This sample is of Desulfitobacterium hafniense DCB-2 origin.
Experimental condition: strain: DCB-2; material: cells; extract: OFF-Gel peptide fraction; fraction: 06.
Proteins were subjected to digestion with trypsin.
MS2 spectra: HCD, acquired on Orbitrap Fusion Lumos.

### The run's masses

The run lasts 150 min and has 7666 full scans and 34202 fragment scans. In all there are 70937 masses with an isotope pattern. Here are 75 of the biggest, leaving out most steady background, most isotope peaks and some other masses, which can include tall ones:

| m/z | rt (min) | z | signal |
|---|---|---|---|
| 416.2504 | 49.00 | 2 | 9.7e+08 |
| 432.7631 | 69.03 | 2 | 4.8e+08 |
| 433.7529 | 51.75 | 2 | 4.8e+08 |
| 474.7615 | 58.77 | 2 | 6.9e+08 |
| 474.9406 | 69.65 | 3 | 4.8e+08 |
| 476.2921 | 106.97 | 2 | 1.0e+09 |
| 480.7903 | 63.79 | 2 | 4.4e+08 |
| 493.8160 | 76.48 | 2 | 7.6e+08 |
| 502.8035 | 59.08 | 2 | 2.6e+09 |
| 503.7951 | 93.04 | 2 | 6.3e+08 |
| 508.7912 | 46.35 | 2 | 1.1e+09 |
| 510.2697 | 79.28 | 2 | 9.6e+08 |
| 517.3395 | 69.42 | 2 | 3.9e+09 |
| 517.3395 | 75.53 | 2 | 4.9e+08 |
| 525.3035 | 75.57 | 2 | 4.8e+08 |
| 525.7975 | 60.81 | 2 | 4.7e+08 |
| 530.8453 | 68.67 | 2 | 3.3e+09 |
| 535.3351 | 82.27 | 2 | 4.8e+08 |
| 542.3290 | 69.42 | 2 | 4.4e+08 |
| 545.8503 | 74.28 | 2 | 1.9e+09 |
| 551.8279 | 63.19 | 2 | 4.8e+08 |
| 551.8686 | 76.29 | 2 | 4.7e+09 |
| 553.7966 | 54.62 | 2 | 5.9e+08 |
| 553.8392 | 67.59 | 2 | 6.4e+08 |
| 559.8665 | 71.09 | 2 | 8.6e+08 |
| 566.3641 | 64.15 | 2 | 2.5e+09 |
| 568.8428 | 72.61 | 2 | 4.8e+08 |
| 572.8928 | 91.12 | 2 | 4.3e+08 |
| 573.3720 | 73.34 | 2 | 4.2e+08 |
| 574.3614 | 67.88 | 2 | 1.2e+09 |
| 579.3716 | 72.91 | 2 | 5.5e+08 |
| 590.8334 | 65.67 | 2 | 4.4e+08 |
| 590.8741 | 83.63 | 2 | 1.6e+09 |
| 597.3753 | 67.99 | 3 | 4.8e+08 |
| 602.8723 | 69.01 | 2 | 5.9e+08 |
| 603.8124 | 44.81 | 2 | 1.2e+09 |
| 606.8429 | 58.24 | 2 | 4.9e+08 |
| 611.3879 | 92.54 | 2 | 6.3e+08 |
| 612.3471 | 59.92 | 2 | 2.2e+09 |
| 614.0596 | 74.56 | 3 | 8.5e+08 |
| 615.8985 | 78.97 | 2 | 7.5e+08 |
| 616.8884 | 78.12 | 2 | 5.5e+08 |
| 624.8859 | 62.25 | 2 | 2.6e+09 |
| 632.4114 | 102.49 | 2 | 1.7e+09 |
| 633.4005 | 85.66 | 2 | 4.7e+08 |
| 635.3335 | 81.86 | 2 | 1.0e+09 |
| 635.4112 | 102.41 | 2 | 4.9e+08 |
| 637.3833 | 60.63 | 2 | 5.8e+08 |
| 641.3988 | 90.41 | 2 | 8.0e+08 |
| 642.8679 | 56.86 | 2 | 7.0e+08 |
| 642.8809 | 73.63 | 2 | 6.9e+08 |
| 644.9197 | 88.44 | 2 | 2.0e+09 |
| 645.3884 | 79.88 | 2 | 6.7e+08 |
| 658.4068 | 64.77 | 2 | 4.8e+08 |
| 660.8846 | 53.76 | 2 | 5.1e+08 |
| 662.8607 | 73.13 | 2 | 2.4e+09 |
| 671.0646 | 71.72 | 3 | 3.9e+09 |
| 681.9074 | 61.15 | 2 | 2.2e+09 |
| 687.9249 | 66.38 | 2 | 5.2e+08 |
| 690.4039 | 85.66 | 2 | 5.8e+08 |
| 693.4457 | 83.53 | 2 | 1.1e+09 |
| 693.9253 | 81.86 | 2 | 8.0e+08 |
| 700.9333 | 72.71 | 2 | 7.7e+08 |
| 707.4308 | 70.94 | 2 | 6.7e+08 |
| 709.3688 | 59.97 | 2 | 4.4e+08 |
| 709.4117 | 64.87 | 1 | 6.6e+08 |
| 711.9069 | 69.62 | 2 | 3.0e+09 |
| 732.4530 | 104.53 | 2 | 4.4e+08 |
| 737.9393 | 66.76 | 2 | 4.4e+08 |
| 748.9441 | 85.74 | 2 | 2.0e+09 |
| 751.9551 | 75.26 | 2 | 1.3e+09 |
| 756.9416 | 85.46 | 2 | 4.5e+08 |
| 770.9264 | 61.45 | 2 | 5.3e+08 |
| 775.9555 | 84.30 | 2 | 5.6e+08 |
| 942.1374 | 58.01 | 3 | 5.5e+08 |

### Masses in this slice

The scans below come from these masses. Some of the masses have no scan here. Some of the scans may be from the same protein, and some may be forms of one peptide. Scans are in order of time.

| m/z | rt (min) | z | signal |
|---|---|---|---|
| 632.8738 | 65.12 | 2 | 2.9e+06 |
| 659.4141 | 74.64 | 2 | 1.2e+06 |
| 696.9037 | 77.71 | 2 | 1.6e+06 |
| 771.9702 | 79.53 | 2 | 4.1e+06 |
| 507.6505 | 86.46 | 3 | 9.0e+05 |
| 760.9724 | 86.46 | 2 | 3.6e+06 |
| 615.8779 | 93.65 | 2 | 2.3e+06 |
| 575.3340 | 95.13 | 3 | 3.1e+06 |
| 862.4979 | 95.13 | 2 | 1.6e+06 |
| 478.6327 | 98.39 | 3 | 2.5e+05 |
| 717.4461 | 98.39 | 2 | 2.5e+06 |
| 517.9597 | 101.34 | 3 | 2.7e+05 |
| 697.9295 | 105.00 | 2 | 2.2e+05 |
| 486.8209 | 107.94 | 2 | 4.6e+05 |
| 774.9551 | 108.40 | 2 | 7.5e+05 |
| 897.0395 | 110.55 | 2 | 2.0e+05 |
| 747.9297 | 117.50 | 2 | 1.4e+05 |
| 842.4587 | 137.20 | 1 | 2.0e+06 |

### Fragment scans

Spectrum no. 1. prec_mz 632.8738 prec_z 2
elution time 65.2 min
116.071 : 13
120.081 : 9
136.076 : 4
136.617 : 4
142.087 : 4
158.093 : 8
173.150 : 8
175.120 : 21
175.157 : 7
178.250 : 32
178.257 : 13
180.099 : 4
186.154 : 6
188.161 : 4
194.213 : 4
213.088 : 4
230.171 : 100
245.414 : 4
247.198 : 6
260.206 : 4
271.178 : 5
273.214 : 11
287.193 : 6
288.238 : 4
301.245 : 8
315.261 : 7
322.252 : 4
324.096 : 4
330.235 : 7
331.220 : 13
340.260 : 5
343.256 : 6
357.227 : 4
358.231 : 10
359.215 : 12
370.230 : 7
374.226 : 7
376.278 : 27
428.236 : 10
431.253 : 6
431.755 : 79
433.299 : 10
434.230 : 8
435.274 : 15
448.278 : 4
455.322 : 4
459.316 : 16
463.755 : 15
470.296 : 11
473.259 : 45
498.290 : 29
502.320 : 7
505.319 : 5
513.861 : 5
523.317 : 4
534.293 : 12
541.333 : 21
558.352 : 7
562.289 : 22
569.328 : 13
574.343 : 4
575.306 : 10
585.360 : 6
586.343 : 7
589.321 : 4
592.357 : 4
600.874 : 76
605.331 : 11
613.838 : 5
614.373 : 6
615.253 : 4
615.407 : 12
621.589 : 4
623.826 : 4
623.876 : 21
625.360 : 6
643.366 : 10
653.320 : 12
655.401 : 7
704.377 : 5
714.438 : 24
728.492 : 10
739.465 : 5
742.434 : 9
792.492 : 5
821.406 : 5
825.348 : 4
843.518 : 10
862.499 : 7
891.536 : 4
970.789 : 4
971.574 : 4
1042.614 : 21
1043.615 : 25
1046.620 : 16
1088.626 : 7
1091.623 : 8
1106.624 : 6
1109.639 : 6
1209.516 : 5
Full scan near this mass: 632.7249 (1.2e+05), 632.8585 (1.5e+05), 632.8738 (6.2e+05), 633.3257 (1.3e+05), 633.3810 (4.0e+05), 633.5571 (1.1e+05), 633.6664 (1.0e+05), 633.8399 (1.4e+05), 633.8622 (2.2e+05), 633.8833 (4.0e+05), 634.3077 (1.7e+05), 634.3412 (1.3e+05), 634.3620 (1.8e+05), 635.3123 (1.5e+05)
Annotated peaks:
  376.278 y1 +K(+229.16)
  523.317 y2 +M(+15.99)
  792.492 y5 +IGV
  358.231 b1 +(+229.16)-Q
  473.259 b2 +D
  586.343 b3 +I
  643.366 b4 +G
  742.434 b5 +V
  459.316 y2-CH4SO
  615.407 y4-CH4SO
  728.492 y5-CH4SO
  843.518 y6-CH4SO
  625.360 b4-H2O
  330.235 a1
  558.352 a3
  714.438 a5
  600.874 parent-CH4SO++
  230.171 tag ion
Candidate peptides:
1. (+229.16)-QDIGVM(+15.99)K(+229.16) - 90%

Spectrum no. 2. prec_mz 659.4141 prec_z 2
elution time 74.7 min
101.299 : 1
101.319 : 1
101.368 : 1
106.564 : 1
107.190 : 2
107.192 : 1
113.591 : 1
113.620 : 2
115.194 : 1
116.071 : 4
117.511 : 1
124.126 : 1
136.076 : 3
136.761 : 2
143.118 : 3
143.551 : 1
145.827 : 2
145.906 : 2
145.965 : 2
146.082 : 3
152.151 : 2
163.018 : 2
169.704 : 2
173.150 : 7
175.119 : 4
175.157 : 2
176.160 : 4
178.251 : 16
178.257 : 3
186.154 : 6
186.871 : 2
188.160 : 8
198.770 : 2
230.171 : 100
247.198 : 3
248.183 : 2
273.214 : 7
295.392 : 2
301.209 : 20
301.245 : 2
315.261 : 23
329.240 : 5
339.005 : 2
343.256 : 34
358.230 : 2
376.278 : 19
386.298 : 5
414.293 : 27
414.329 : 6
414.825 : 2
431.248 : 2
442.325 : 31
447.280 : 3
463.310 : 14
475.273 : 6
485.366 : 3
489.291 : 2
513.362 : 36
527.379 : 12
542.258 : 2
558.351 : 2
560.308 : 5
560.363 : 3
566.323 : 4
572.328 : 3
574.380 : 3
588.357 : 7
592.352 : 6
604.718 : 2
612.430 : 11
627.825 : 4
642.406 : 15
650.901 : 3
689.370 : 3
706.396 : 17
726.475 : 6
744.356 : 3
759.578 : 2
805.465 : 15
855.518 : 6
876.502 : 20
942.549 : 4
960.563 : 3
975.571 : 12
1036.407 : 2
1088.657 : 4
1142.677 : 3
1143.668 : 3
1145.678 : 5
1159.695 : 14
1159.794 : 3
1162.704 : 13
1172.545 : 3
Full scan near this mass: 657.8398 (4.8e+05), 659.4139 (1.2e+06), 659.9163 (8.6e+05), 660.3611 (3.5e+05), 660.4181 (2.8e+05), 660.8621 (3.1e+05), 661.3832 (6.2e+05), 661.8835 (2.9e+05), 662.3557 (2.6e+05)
Annotated peaks:
  376.278 y1 +K(+229.16)
  463.310 y2 +S
  592.352 y3 +E
  706.396 y4 +N
  805.465 y5 +V
  876.502 y6 +A
  975.571 y7 +V
  343.256 b1 +(+229.16)-L
  442.325 b2 +V
  513.362 b3 +A
  612.430 b4 +V
  726.475 b5 +N
  855.518 b6 +E
  942.549 b7 +S
  689.370 y4-NH3
  315.261 a1
  414.329 a2
  485.366 a3
  650.901 parent-NH3++
  230.171 tag ion
Candidate peptides:
1. (+229.16)-LVAVNESK(+229.16) - 99%

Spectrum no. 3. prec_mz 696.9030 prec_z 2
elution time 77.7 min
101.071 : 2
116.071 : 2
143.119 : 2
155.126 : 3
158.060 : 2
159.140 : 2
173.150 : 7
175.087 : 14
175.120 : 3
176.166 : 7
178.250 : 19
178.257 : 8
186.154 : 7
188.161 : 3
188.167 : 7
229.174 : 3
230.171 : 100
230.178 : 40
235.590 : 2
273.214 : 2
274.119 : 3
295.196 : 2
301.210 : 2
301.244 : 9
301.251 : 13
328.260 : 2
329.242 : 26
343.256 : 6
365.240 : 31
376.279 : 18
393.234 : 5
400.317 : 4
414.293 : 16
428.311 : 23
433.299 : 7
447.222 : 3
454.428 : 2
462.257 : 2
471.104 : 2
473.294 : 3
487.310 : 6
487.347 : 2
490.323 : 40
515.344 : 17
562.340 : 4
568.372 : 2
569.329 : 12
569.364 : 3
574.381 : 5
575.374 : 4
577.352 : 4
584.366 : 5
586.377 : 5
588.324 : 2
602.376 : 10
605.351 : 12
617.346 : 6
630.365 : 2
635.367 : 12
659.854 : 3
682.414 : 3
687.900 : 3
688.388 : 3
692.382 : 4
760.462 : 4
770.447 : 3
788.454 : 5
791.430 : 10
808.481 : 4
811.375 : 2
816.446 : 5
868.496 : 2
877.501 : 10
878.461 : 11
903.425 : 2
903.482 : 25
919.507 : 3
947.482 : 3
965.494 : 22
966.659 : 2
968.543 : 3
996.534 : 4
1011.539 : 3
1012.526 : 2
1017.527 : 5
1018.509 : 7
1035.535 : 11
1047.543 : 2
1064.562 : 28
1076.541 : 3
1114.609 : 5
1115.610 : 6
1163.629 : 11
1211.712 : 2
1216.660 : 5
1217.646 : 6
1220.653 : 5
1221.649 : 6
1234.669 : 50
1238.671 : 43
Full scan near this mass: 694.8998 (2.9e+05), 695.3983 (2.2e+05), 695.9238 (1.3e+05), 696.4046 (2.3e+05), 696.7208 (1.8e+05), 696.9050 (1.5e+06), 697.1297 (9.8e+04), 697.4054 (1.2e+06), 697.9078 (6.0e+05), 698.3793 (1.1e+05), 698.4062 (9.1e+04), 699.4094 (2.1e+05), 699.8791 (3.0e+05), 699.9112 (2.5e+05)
Annotated peaks:
  376.279 y1 +K(+229.16)
  490.323 y2 +N
  605.351 y3 +D
  791.430 y4 +W
  878.461 y5 +S
  965.494 y6 +S
  1064.562 y7 +V
  329.242 b1 +(+229.16)-V
  428.311 b2 +V
  515.344 b3 +S
  602.376 b4 +S
  788.454 b5 +W
  903.482 b6 +D
  1017.527 b7 +N
  473.294 y2-NH3
  588.324 y3-NH3
  947.482 y6-H2O
  1047.543 y7-NH3
  584.366 b4-H2O
  770.447 b5-H2O
  301.244 a1
  400.317 a2
  487.347 a3
  574.381 a4
  760.462 a5
  687.900 parent-H2O++
  688.388 parent-NH3++
  230.171 tag ion
Candidate peptides:
1. (+229.16)-VVSSWDNK(+229.16) - 99%

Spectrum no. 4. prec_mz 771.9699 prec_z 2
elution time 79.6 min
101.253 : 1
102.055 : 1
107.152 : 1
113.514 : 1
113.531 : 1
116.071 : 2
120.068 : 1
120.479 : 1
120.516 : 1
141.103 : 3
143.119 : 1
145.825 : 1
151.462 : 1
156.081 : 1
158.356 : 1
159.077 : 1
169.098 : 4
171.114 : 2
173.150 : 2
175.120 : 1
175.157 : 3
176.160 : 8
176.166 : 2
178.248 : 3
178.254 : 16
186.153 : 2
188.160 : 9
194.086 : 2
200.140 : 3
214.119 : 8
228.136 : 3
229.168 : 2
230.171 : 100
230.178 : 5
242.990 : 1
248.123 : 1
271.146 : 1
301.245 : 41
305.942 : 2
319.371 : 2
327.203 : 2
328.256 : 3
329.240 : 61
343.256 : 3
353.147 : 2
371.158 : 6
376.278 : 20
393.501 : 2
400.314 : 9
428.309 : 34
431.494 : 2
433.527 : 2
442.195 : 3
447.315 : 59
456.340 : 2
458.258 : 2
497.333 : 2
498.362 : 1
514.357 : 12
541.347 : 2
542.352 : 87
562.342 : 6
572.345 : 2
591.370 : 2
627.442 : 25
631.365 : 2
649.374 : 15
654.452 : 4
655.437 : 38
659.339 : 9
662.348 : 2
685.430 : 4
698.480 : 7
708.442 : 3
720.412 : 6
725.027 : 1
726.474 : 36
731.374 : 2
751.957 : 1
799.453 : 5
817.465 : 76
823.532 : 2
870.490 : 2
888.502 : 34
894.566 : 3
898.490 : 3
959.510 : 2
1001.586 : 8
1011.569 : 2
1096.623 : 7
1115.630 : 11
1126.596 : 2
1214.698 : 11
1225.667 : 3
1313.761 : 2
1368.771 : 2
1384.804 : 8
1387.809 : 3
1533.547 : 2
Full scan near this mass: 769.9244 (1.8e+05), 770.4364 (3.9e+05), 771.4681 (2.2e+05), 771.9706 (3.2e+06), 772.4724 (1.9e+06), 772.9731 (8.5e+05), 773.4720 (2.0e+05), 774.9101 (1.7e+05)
Annotated peaks:
  376.278 y1 +K(+229.16)
  447.315 y2 +A
  562.342 y3 +D
  649.374 y4 +S
  720.412 y5 +A
  817.465 y6 +P
  888.502 y7 +A
  1001.586 y8 +I
  1115.630 y9 +N
  1214.698 y10 +V
  329.240 b1 +(+229.16)-V
  428.309 b2 +V
  542.352 b3 +N
  655.437 b4 +I
  726.474 b5 +A
  823.532 b6 +P
  894.566 b7 +A
  1096.623 b9 +SD
  631.365 y4-H2O
  799.453 y6-H2O
  870.490 y7-H2O
  301.245 a1
  400.314 a2
  514.357 a3
  627.442 a4
  698.480 a5
  141.103 int. AP-CO
  159.077 int. AS
  169.098 int. AP
  200.140 int. NI-CO
  214.119 int. VN
  228.136 int. NI
  327.203 int. VNI
  371.158 int. PASD
  442.195 int. PASDA
  230.171 tag ion
Candidate peptides:
1. (+229.16)-VVNIAPASDAK(+229.16) - 99%

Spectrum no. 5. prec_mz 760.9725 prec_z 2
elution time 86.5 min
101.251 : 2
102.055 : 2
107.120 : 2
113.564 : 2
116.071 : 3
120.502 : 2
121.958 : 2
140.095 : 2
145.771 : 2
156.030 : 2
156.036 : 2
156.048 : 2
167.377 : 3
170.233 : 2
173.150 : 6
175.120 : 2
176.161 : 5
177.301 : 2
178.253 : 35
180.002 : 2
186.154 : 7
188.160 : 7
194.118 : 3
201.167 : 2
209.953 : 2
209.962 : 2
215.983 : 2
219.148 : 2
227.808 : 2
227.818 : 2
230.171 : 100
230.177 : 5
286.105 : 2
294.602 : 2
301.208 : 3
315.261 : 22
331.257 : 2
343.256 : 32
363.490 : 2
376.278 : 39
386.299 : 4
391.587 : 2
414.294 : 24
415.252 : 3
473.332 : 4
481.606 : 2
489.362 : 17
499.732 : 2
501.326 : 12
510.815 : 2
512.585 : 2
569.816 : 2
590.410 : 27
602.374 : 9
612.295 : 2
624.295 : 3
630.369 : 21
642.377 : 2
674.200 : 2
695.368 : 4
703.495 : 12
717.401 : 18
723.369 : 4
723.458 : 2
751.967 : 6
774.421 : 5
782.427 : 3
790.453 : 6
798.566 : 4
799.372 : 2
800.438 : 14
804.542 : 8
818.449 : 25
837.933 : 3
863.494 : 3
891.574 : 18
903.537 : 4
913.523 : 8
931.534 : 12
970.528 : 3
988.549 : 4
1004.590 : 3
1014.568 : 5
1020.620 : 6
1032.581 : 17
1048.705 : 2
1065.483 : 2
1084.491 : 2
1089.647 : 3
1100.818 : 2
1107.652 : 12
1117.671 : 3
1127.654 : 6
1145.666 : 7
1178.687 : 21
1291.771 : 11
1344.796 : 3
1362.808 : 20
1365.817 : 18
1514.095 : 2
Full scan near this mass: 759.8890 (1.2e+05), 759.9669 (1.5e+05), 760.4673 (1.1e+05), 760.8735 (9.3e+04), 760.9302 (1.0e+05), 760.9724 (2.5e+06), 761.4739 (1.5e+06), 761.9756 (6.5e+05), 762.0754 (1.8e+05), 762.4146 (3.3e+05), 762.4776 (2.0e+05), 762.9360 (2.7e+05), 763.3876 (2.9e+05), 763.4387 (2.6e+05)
Annotated peaks:
  376.278 y1 +K(+229.16)
  489.362 y2 +L
  590.410 y3 +T
  703.495 y4 +I
  804.542 y5 +T
  891.574 y6 +S
  1020.620 y7 +E
  510.815 y7++
  1107.652 y8 +S
  1178.687 y9 +A
  343.256 b1 +(+229.16)-L
  414.294 b2 +A
  501.326 b3 +S
  630.369 b4 +E
  717.401 b5 +S
  818.449 b6 +T
  931.534 b7 +I
  1032.581 b8 +T
  1145.666 b9 +L
  1089.647 y8-H2O
  800.438 b6-H2O
  913.523 b7-H2O
  1014.568 b8-H2O
  1127.654 b9-H2O
  315.261 a1
  386.299 a2
  473.332 a3
  602.374 a4
  790.453 a6
  903.537 a7
  1004.590 a8
  1117.671 a9
  751.967 parent-H2O++
  102.055 immonium E
  230.171 tag ion
Candidate peptides:
1. (+229.16)-LASESTITLK(+229.16) - 99%

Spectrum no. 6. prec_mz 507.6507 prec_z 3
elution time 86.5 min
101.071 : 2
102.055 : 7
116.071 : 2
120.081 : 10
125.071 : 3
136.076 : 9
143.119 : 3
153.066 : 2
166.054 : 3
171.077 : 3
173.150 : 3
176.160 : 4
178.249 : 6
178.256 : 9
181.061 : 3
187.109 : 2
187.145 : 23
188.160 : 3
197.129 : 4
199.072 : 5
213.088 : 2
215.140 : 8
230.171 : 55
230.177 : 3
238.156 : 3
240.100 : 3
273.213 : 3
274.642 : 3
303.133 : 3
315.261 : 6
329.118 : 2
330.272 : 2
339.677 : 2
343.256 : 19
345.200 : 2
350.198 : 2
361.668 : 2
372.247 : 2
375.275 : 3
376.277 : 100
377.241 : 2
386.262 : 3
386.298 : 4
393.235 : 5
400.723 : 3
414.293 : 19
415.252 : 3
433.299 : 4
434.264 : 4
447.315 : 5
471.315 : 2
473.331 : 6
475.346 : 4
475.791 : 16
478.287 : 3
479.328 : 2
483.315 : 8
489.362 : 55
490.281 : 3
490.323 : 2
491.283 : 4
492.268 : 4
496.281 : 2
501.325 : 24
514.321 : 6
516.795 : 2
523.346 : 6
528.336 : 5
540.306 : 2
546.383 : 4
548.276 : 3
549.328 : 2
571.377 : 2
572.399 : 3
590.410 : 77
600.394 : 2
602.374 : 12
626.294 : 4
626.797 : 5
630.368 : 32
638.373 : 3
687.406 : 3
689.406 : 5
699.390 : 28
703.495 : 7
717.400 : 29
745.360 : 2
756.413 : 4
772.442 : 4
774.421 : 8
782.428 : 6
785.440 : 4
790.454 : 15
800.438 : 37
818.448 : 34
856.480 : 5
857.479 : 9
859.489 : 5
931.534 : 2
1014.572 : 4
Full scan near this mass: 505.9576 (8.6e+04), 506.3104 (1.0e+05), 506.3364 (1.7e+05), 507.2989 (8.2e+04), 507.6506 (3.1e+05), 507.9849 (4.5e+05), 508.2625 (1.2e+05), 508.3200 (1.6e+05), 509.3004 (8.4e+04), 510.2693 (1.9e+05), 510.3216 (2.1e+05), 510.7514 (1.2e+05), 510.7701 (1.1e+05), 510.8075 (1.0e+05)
Same neutral mass as scan 5, in a different charge state and at about the same time. Shared peaks include that scan's b4, b5, b6, b7, y1, y2, y3 and y4.
Annotated peaks:
  376.277 y1 +K(+229.16)
  489.362 y2 +L
  590.410 y3 +T
  703.495 y4 +I
  343.256 b1 +(+229.16)-L
  414.293 b2 +A
  501.325 b3 +S
  630.368 b4 +E
  717.400 b5 +S
  818.448 b6 +T
  931.534 b7 +I
  572.399 y3-H2O
  483.315 b3-H2O
  699.390 b5-H2O
  800.438 b6-H2O
  1014.572 b8-H2O
  315.261 a1
  386.298 a2
  473.331 a3
  602.374 a4
  689.406 a5
  790.454 a6
  187.145 int. TI-CO
  197.129 int. TI-H2O
  215.140 int. TI
  102.055 immonium E
  230.171 tag ion
Candidate peptides:
1. (+229.16)-LASESTITLK(+229.16) - 99%

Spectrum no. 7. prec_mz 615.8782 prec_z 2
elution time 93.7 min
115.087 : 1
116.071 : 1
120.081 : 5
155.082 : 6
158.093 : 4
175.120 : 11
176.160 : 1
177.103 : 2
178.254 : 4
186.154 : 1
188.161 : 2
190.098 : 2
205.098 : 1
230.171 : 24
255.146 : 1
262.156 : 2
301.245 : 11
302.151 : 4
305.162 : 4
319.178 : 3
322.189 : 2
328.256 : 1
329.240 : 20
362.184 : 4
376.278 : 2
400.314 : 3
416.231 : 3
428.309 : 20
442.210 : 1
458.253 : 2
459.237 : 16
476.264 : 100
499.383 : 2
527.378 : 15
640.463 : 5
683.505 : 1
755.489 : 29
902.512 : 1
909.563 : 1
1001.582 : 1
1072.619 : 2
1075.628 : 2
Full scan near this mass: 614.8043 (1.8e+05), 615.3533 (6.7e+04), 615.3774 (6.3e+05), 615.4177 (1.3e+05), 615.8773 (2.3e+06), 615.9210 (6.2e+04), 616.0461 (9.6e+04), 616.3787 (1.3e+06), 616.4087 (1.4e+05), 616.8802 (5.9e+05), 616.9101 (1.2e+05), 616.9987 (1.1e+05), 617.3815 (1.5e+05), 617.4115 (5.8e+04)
Annotated peaks:
  175.120 y1 +R
  322.189 y2 +F
  476.264 y4 +PG
  902.512 y8
  329.240 b1 +(+229.16)-V
  428.309 b2 +V
  527.378 b3 +V
  640.463 b4 +I
  755.489 b5 +D
  909.563 b7 +PG
  158.093 y1-NH3
  305.162 y2-NH3
  362.184 y3-NH3
  458.253 y4-H2O
  459.237 y4-NH3
  301.245 a1
  400.314 a2
  499.383 a3
  155.082 int. PG
  177.103 int. GF-CO
  205.098 int. GF
  302.151 int. PGF
  120.081 immonium F
  230.171 tag ion
Candidate peptides:
1. (+229.16)-VVVIDPGFR - 99%

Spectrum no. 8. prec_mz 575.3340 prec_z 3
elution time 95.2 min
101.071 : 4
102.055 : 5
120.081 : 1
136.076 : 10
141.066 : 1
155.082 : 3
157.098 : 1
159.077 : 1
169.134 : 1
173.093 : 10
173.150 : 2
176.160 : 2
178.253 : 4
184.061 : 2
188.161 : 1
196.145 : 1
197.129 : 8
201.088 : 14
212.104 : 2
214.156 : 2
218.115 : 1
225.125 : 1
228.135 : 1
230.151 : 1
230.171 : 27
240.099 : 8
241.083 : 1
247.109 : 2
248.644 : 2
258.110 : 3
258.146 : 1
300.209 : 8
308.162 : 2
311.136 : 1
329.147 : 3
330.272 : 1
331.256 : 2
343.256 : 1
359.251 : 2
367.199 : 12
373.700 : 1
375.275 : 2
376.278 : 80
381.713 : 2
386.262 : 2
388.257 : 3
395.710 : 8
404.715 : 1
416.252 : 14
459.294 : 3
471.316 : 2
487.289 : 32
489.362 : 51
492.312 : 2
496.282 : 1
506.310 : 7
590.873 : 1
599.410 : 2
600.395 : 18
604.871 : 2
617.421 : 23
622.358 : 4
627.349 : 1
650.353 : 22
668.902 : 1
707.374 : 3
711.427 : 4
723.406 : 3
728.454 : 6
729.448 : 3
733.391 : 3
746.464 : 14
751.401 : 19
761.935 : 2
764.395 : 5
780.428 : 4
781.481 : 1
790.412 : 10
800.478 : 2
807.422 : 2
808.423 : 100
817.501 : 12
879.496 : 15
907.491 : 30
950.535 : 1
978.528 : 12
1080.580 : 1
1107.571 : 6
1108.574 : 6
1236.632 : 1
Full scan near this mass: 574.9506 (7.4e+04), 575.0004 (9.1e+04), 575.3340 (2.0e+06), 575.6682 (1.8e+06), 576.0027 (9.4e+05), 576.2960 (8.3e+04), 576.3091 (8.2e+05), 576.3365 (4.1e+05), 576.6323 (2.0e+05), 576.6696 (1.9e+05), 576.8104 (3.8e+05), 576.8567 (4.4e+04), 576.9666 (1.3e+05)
Annotated peaks:
  376.278 y1 +K(+229.16)
  489.362 y2 +L
  617.421 y3 +Q
  746.464 y4 +E
  817.501 y5 +A
  416.252 b1 +(+229.16)-W
  487.289 b2 +A
  650.353 b3 +Y
  751.401 b4 +T
  808.423 b5 +G
  907.491 b6 +V
  978.528 b7 +A
  1107.571 b8 +E
  359.251 y1-NH3
  599.410 y3-H2O
  600.395 y3-NH3
  728.454 y4-H2O
  800.478 y5-NH3
  733.391 b4-H2O
  790.412 b5-H2O
  388.257 a1
  459.294 a2
  622.358 a3
  723.406 a4
  780.428 a5
  879.496 a6
  950.535 a7
  141.066 int. TG-H2O
  157.098 int. GV
  159.077 int. TG
  173.093 int. AE-CO
  201.088 int. AE
  228.135 int. GVA
  240.099 int. EQ-H2O
  258.110 int. EQ
  258.146 int. TGV
  311.136 int. AEQ-H2O
  329.147 int. AEQ
  101.071 immonium Q
  102.055 immonium E
  136.076 immonium Y
  230.171 tag ion
  1108.574 b8 isotope
Candidate peptides:
1. (+229.16)-WAYTGVAEQLK(+229.16) - 99%

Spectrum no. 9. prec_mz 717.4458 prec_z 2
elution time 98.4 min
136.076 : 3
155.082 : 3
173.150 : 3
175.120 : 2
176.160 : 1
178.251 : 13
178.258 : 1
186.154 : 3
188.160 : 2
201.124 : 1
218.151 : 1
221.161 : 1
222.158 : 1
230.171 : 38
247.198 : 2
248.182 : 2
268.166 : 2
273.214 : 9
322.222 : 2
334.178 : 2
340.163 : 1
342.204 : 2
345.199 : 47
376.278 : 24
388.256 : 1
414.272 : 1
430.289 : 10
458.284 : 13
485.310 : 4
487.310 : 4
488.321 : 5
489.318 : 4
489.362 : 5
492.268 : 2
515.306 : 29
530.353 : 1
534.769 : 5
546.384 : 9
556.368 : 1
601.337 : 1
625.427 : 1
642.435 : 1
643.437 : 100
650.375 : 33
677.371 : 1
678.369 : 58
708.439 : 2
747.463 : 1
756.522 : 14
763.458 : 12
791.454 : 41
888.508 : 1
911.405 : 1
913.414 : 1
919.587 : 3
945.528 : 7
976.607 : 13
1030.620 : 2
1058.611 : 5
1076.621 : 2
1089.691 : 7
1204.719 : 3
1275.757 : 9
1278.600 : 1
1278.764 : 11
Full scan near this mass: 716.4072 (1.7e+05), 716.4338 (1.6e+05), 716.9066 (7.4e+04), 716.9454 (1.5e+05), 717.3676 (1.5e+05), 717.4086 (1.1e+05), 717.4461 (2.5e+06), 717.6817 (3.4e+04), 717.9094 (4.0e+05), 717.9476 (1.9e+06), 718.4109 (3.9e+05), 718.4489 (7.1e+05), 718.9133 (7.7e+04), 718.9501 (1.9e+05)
Annotated peaks:
  376.278 y1 +K(+229.16)
  489.362 y2 +L
  546.384 y3 +G
  643.437 y4 +P
  322.222 y4++
  756.522 y5 +L
  919.587 y6 +Y
  976.607 y7 +G
  1089.691 y8 +I
  345.199 b1 +(+229.16)-D
  458.284 b2 +I
  515.306 b3 +G
  678.369 b4 +Y
  791.454 b5 +L
  888.508 b6 +P
  945.528 b7 +G
  1058.611 b8 +L
  625.427 y4-H2O
  430.289 a2
  487.310 a3
  650.375 a4
  763.458 a5
  1030.620 a8
  708.439 parent-H2O++
  155.082 int. PG
  268.166 int. LPG
  334.178 int. IGY
  136.076 immonium Y
  230.171 tag ion
Candidate peptides:
1. (+229.16)-DIGYLPGLK(+229.16) - 99%

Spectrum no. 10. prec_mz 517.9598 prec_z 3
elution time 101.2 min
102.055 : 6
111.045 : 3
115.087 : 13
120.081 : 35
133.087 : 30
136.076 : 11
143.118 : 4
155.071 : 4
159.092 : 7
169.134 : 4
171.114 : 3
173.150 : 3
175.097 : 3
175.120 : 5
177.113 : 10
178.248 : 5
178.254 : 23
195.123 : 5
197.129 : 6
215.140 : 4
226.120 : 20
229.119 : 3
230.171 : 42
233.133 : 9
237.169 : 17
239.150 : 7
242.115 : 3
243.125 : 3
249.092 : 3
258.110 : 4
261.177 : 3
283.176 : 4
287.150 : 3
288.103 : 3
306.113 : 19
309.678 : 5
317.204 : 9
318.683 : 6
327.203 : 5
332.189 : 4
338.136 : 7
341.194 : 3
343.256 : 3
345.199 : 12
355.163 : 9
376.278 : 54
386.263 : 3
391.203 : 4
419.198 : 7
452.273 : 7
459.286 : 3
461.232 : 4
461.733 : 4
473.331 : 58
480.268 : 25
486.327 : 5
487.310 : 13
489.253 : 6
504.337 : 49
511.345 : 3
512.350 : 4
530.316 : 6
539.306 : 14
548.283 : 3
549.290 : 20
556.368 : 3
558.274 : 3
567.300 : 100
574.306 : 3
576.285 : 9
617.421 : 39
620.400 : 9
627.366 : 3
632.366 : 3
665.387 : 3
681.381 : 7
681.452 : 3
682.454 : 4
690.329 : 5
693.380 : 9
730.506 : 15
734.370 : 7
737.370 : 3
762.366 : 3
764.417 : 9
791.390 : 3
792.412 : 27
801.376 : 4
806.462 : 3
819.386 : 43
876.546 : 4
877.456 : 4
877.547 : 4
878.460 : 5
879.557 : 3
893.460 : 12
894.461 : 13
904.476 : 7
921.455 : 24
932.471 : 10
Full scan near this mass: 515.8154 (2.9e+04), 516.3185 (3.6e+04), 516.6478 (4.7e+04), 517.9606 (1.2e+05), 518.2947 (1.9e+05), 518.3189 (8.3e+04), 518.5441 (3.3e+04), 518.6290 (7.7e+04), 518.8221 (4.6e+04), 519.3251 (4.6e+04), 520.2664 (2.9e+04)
Annotated peaks:
  376.278 y1 +K(+229.16)
  473.331 y2 +P
  237.169 y2++
  620.400 y3 +F
  345.199 b1 +(+229.16)-N(+0.98)
  489.253 b3 +GS
  576.285 b4 +S
  762.366 b5 +W
  819.386 b6 +G
  932.471 b7 +I
  558.274 b4-H2O
  801.376 b6-H2O
  317.204 a1
  734.370 a5
  791.390 a6
  904.476 a7
  120.081 immonium F
  159.092 immonium W
  230.171 tag ion
Candidate peptides:
1. (+229.16)-N(+0.98)GSSWGIFPK(+229.16) - 99%

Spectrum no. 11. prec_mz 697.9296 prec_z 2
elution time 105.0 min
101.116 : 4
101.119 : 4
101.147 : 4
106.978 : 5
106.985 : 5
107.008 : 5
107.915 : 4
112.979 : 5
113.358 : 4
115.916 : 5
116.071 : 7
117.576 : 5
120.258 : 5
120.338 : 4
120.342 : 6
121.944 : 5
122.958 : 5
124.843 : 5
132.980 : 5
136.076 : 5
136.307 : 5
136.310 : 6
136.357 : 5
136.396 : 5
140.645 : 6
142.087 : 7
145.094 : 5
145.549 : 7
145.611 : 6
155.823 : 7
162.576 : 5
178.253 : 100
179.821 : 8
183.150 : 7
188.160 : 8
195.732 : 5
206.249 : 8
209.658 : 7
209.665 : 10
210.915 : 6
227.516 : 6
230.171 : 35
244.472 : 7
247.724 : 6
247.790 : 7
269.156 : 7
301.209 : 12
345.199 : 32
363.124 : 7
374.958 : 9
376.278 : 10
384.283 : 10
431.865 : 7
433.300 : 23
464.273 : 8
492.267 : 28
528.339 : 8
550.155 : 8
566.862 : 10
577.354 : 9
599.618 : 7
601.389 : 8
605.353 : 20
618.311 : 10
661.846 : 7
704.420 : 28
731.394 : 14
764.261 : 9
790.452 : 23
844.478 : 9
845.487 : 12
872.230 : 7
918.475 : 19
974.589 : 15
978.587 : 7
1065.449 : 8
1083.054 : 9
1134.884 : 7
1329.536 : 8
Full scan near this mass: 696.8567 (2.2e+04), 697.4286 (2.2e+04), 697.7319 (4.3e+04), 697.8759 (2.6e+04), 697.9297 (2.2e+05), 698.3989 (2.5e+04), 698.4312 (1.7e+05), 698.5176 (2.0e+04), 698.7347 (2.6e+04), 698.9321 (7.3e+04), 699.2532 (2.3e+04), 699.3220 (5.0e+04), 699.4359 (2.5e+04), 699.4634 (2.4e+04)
Annotated peaks: nothing assigned
Candidate peptides: unassigned

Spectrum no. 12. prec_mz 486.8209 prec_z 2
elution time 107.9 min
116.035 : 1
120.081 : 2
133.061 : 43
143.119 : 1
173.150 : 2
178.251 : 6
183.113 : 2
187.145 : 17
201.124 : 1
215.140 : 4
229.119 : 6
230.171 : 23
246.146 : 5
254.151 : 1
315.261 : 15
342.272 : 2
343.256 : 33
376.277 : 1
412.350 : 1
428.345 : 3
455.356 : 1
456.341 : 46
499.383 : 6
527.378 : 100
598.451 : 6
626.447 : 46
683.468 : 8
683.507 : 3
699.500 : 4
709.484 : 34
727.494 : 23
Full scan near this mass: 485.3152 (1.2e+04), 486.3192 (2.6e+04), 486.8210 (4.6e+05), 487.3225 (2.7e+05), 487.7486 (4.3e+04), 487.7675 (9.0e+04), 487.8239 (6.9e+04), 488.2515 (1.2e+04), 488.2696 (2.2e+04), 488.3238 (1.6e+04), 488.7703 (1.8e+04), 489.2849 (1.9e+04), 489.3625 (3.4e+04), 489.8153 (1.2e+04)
Annotated peaks:
  133.061 y1 +N
  246.146 y2 +L
  343.256 b1 +(+229.16)-I
  456.341 b2 +L
  527.378 b3 +A
  626.447 b4 +V
  727.494 b5 +T
  116.035 y1-NH3
  229.119 y2-NH3
  709.484 b5-H2O
  315.261 a1
  428.345 a2
  499.383 a3
  598.451 a4
  699.500 a5
  183.113 int. VT-H2O
  187.145 int. TL-CO
  201.124 int. VT
  215.140 int. TL
  230.171 tag ion
Candidate peptides:
1. (+229.16)-ILAVTLN - 99%

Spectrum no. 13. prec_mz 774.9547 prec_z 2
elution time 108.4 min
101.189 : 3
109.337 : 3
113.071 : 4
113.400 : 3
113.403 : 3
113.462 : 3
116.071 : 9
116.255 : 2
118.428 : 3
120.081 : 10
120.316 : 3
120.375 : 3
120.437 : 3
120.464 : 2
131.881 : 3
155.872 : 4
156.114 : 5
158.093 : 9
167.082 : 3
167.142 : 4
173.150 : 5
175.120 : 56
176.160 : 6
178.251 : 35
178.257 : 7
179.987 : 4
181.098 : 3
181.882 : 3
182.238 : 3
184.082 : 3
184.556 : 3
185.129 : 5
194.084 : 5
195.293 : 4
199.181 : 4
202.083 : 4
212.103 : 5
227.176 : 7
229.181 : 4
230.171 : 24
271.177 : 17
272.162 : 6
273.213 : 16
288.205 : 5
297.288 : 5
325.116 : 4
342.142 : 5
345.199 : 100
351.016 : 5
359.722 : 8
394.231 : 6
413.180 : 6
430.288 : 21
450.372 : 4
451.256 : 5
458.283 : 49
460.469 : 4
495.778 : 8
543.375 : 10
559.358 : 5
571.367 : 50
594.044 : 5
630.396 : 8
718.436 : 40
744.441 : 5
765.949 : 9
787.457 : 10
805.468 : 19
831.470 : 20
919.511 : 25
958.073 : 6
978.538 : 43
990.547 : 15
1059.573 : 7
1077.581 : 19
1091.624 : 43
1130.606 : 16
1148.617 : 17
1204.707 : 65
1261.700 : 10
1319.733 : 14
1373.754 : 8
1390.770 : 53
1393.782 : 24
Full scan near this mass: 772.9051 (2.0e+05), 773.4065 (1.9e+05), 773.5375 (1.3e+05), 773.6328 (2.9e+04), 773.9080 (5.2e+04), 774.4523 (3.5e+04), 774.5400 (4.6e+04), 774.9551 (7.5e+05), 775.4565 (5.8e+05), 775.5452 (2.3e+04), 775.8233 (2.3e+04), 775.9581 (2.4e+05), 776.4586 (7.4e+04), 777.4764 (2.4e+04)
Annotated peaks:
  175.120 y1 +R
  288.205 y2 +L
  559.358 y5 +SAI
  630.396 y6 +A
  744.441 y7 +N
  831.470 y8 +S
  978.538 y9 +F
  1091.624 y10 +L
  1204.707 y11 +I
  345.199 b1 +(+229.16)-D
  458.283 b2 +I
  571.367 b3 +L
  718.436 b4 +F
  805.468 b5 +S
  919.511 b6 +N
  990.547 b7 +A
  1077.581 b8 +S
  1148.617 b9 +A
  1261.700 b10 +I
  158.093 y1-NH3
  271.177 y2-NH3
  787.457 b5-H2O
  1059.573 b8-H2O
  1130.606 b9-H2O
  430.288 a2
  543.375 a3
  765.949 parent-H2O++
  185.129 int. AI
  199.181 int. IL-CO
  202.083 int. SN
  227.176 int. IL
  272.162 int. SAI
  120.081 immonium F
  230.171 tag ion
Candidate peptides:
1. (+229.16)-DILFSNASAILR - 99%

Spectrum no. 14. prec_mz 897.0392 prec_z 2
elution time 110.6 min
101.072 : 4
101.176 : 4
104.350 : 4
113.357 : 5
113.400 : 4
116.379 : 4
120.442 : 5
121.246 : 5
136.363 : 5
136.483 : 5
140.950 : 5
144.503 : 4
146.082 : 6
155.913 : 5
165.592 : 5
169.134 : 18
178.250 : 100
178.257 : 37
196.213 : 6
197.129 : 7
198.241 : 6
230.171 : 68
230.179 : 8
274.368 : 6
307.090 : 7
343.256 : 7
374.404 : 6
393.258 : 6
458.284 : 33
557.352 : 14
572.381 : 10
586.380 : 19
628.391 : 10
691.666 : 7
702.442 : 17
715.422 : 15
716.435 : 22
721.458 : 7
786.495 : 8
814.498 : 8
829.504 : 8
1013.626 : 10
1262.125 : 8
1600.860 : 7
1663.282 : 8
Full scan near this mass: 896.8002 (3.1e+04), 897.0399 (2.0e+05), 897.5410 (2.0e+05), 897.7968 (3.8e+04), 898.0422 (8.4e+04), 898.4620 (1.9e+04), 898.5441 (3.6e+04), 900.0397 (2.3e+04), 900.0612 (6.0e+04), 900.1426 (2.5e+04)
Annotated peaks:
  343.256 b1 +(+229.16)-I
  458.284 b2 +D
  557.352 b3 +V
  628.391 b4 +A
  715.422 b5 +S
  814.498 b6 +V
  586.380 b7++ +K(+229.16)
  716.435 b9++ +PY
  786.495 a6
  230.171 tag ion
Candidate peptides:
1. (+229.16)-IDVASVK(+229.16)PYPVF - 99%

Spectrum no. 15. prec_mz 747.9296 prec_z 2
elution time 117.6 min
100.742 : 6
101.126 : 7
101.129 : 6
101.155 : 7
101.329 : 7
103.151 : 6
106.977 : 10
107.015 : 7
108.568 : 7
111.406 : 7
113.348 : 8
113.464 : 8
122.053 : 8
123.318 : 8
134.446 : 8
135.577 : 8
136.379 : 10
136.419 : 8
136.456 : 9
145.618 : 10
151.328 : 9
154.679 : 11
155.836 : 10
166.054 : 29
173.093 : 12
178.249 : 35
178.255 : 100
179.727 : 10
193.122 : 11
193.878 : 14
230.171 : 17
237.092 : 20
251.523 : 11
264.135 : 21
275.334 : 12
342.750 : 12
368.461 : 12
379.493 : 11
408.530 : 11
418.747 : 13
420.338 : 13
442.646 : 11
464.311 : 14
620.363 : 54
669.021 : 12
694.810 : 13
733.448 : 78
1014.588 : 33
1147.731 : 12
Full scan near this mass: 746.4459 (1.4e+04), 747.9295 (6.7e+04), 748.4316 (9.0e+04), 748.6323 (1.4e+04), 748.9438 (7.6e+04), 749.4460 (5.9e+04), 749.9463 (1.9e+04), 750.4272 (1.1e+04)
Annotated peaks:
  166.054 y1 +M(+15.99)
  237.092 y2 +A
  620.363 b3 +(+229.16)-YVQ
  733.448 b4 +I
  173.093 y2-CH4SO
  1014.588 b7-H2O
  464.311 a2
  230.171 tag ion
Candidate peptides:
1. (+229.16)-YVQIPTTLLAM(+15.99) - 45%
2. something else - 55%

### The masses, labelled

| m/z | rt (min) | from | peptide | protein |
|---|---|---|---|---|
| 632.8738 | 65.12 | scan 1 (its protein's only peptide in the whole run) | (+229.16)-QDIGVM(+15.99)K(+229.16) | Uncharacterized protein (B8FVP7) (rests on one peptide) |
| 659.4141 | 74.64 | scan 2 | (+229.16)-LVAVNESK(+229.16) | Transcriptional regulator, LysR family (B8G0G9) |
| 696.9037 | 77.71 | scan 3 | (+229.16)-VVSSWDNK(+229.16) | 60 kDa chaperonin (B8FW18) |
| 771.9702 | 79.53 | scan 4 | (+229.16)-VVNIAPASDAK(+229.16) | Secretion protein HlyD family protein (B8FRD8) |
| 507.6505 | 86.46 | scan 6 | (+229.16)-LASESTITLK(+229.16) | Transcriptional regulator, LysR family (B8G0G9) |
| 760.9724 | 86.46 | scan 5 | (+229.16)-LASESTITLK(+229.16) | Transcriptional regulator, LysR family (B8G0G9) |
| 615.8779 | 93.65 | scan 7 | (+229.16)-VVVIDPGFR | Uncharacterized protein (B8G2E8) |
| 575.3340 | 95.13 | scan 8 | (+229.16)-WAYTGVAEQLK(+229.16) | Uncharacterized protein (B8G2E8) |
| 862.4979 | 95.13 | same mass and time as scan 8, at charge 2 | (+229.16)-WAYTGVAEQLK(+229.16) | Uncharacterized protein (B8G2E8) |
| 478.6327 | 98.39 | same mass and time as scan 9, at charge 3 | (+229.16)-DIGYLPGLK(+229.16) | PhoH family protein (B8FQT2) |
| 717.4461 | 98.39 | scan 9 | (+229.16)-DIGYLPGLK(+229.16) | PhoH family protein (B8FQT2) |
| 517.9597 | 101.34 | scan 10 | (+229.16)-N(+0.98)GSSWGIFPK(+229.16) | PhoH family protein (B8FQT2) |
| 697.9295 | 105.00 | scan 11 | unassigned | - |
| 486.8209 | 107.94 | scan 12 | (+229.16)-ILAVTLN | PhoH family protein (B8FQT2) |
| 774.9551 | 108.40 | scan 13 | (+229.16)-DILFSNASAILR | Prephenate dehydrogenase (B8FPH9) |
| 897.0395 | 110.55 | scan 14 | (+229.16)-IDVASVK(+229.16)PYPVF | aroB |
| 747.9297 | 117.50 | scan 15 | (+229.16)-YVQIPTTLLAM(+15.99) (only a guess) | aroB, if the peptide is right |
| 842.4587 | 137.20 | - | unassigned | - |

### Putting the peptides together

- Scans 2, 5 and 6: 2 peptides of Transcriptional regulator, LysR family (Dhaf_4911, B8G0G9). These scans cover residues 9-16 and 178-187 of its 303 residues.
- Scans 7 and 8: 2 peptides of Uncharacterized protein (Dhaf_3280, B8G2E8). These scans cover residues 202-210 and 237-247 of its 369 residues.
- Scans 9, 10 and 12: 3 peptides of PhoH family protein (Dhaf_3602, B8FQT2). These scans cover residues 104-110, 215-224 and 286-294 of its 441 residues.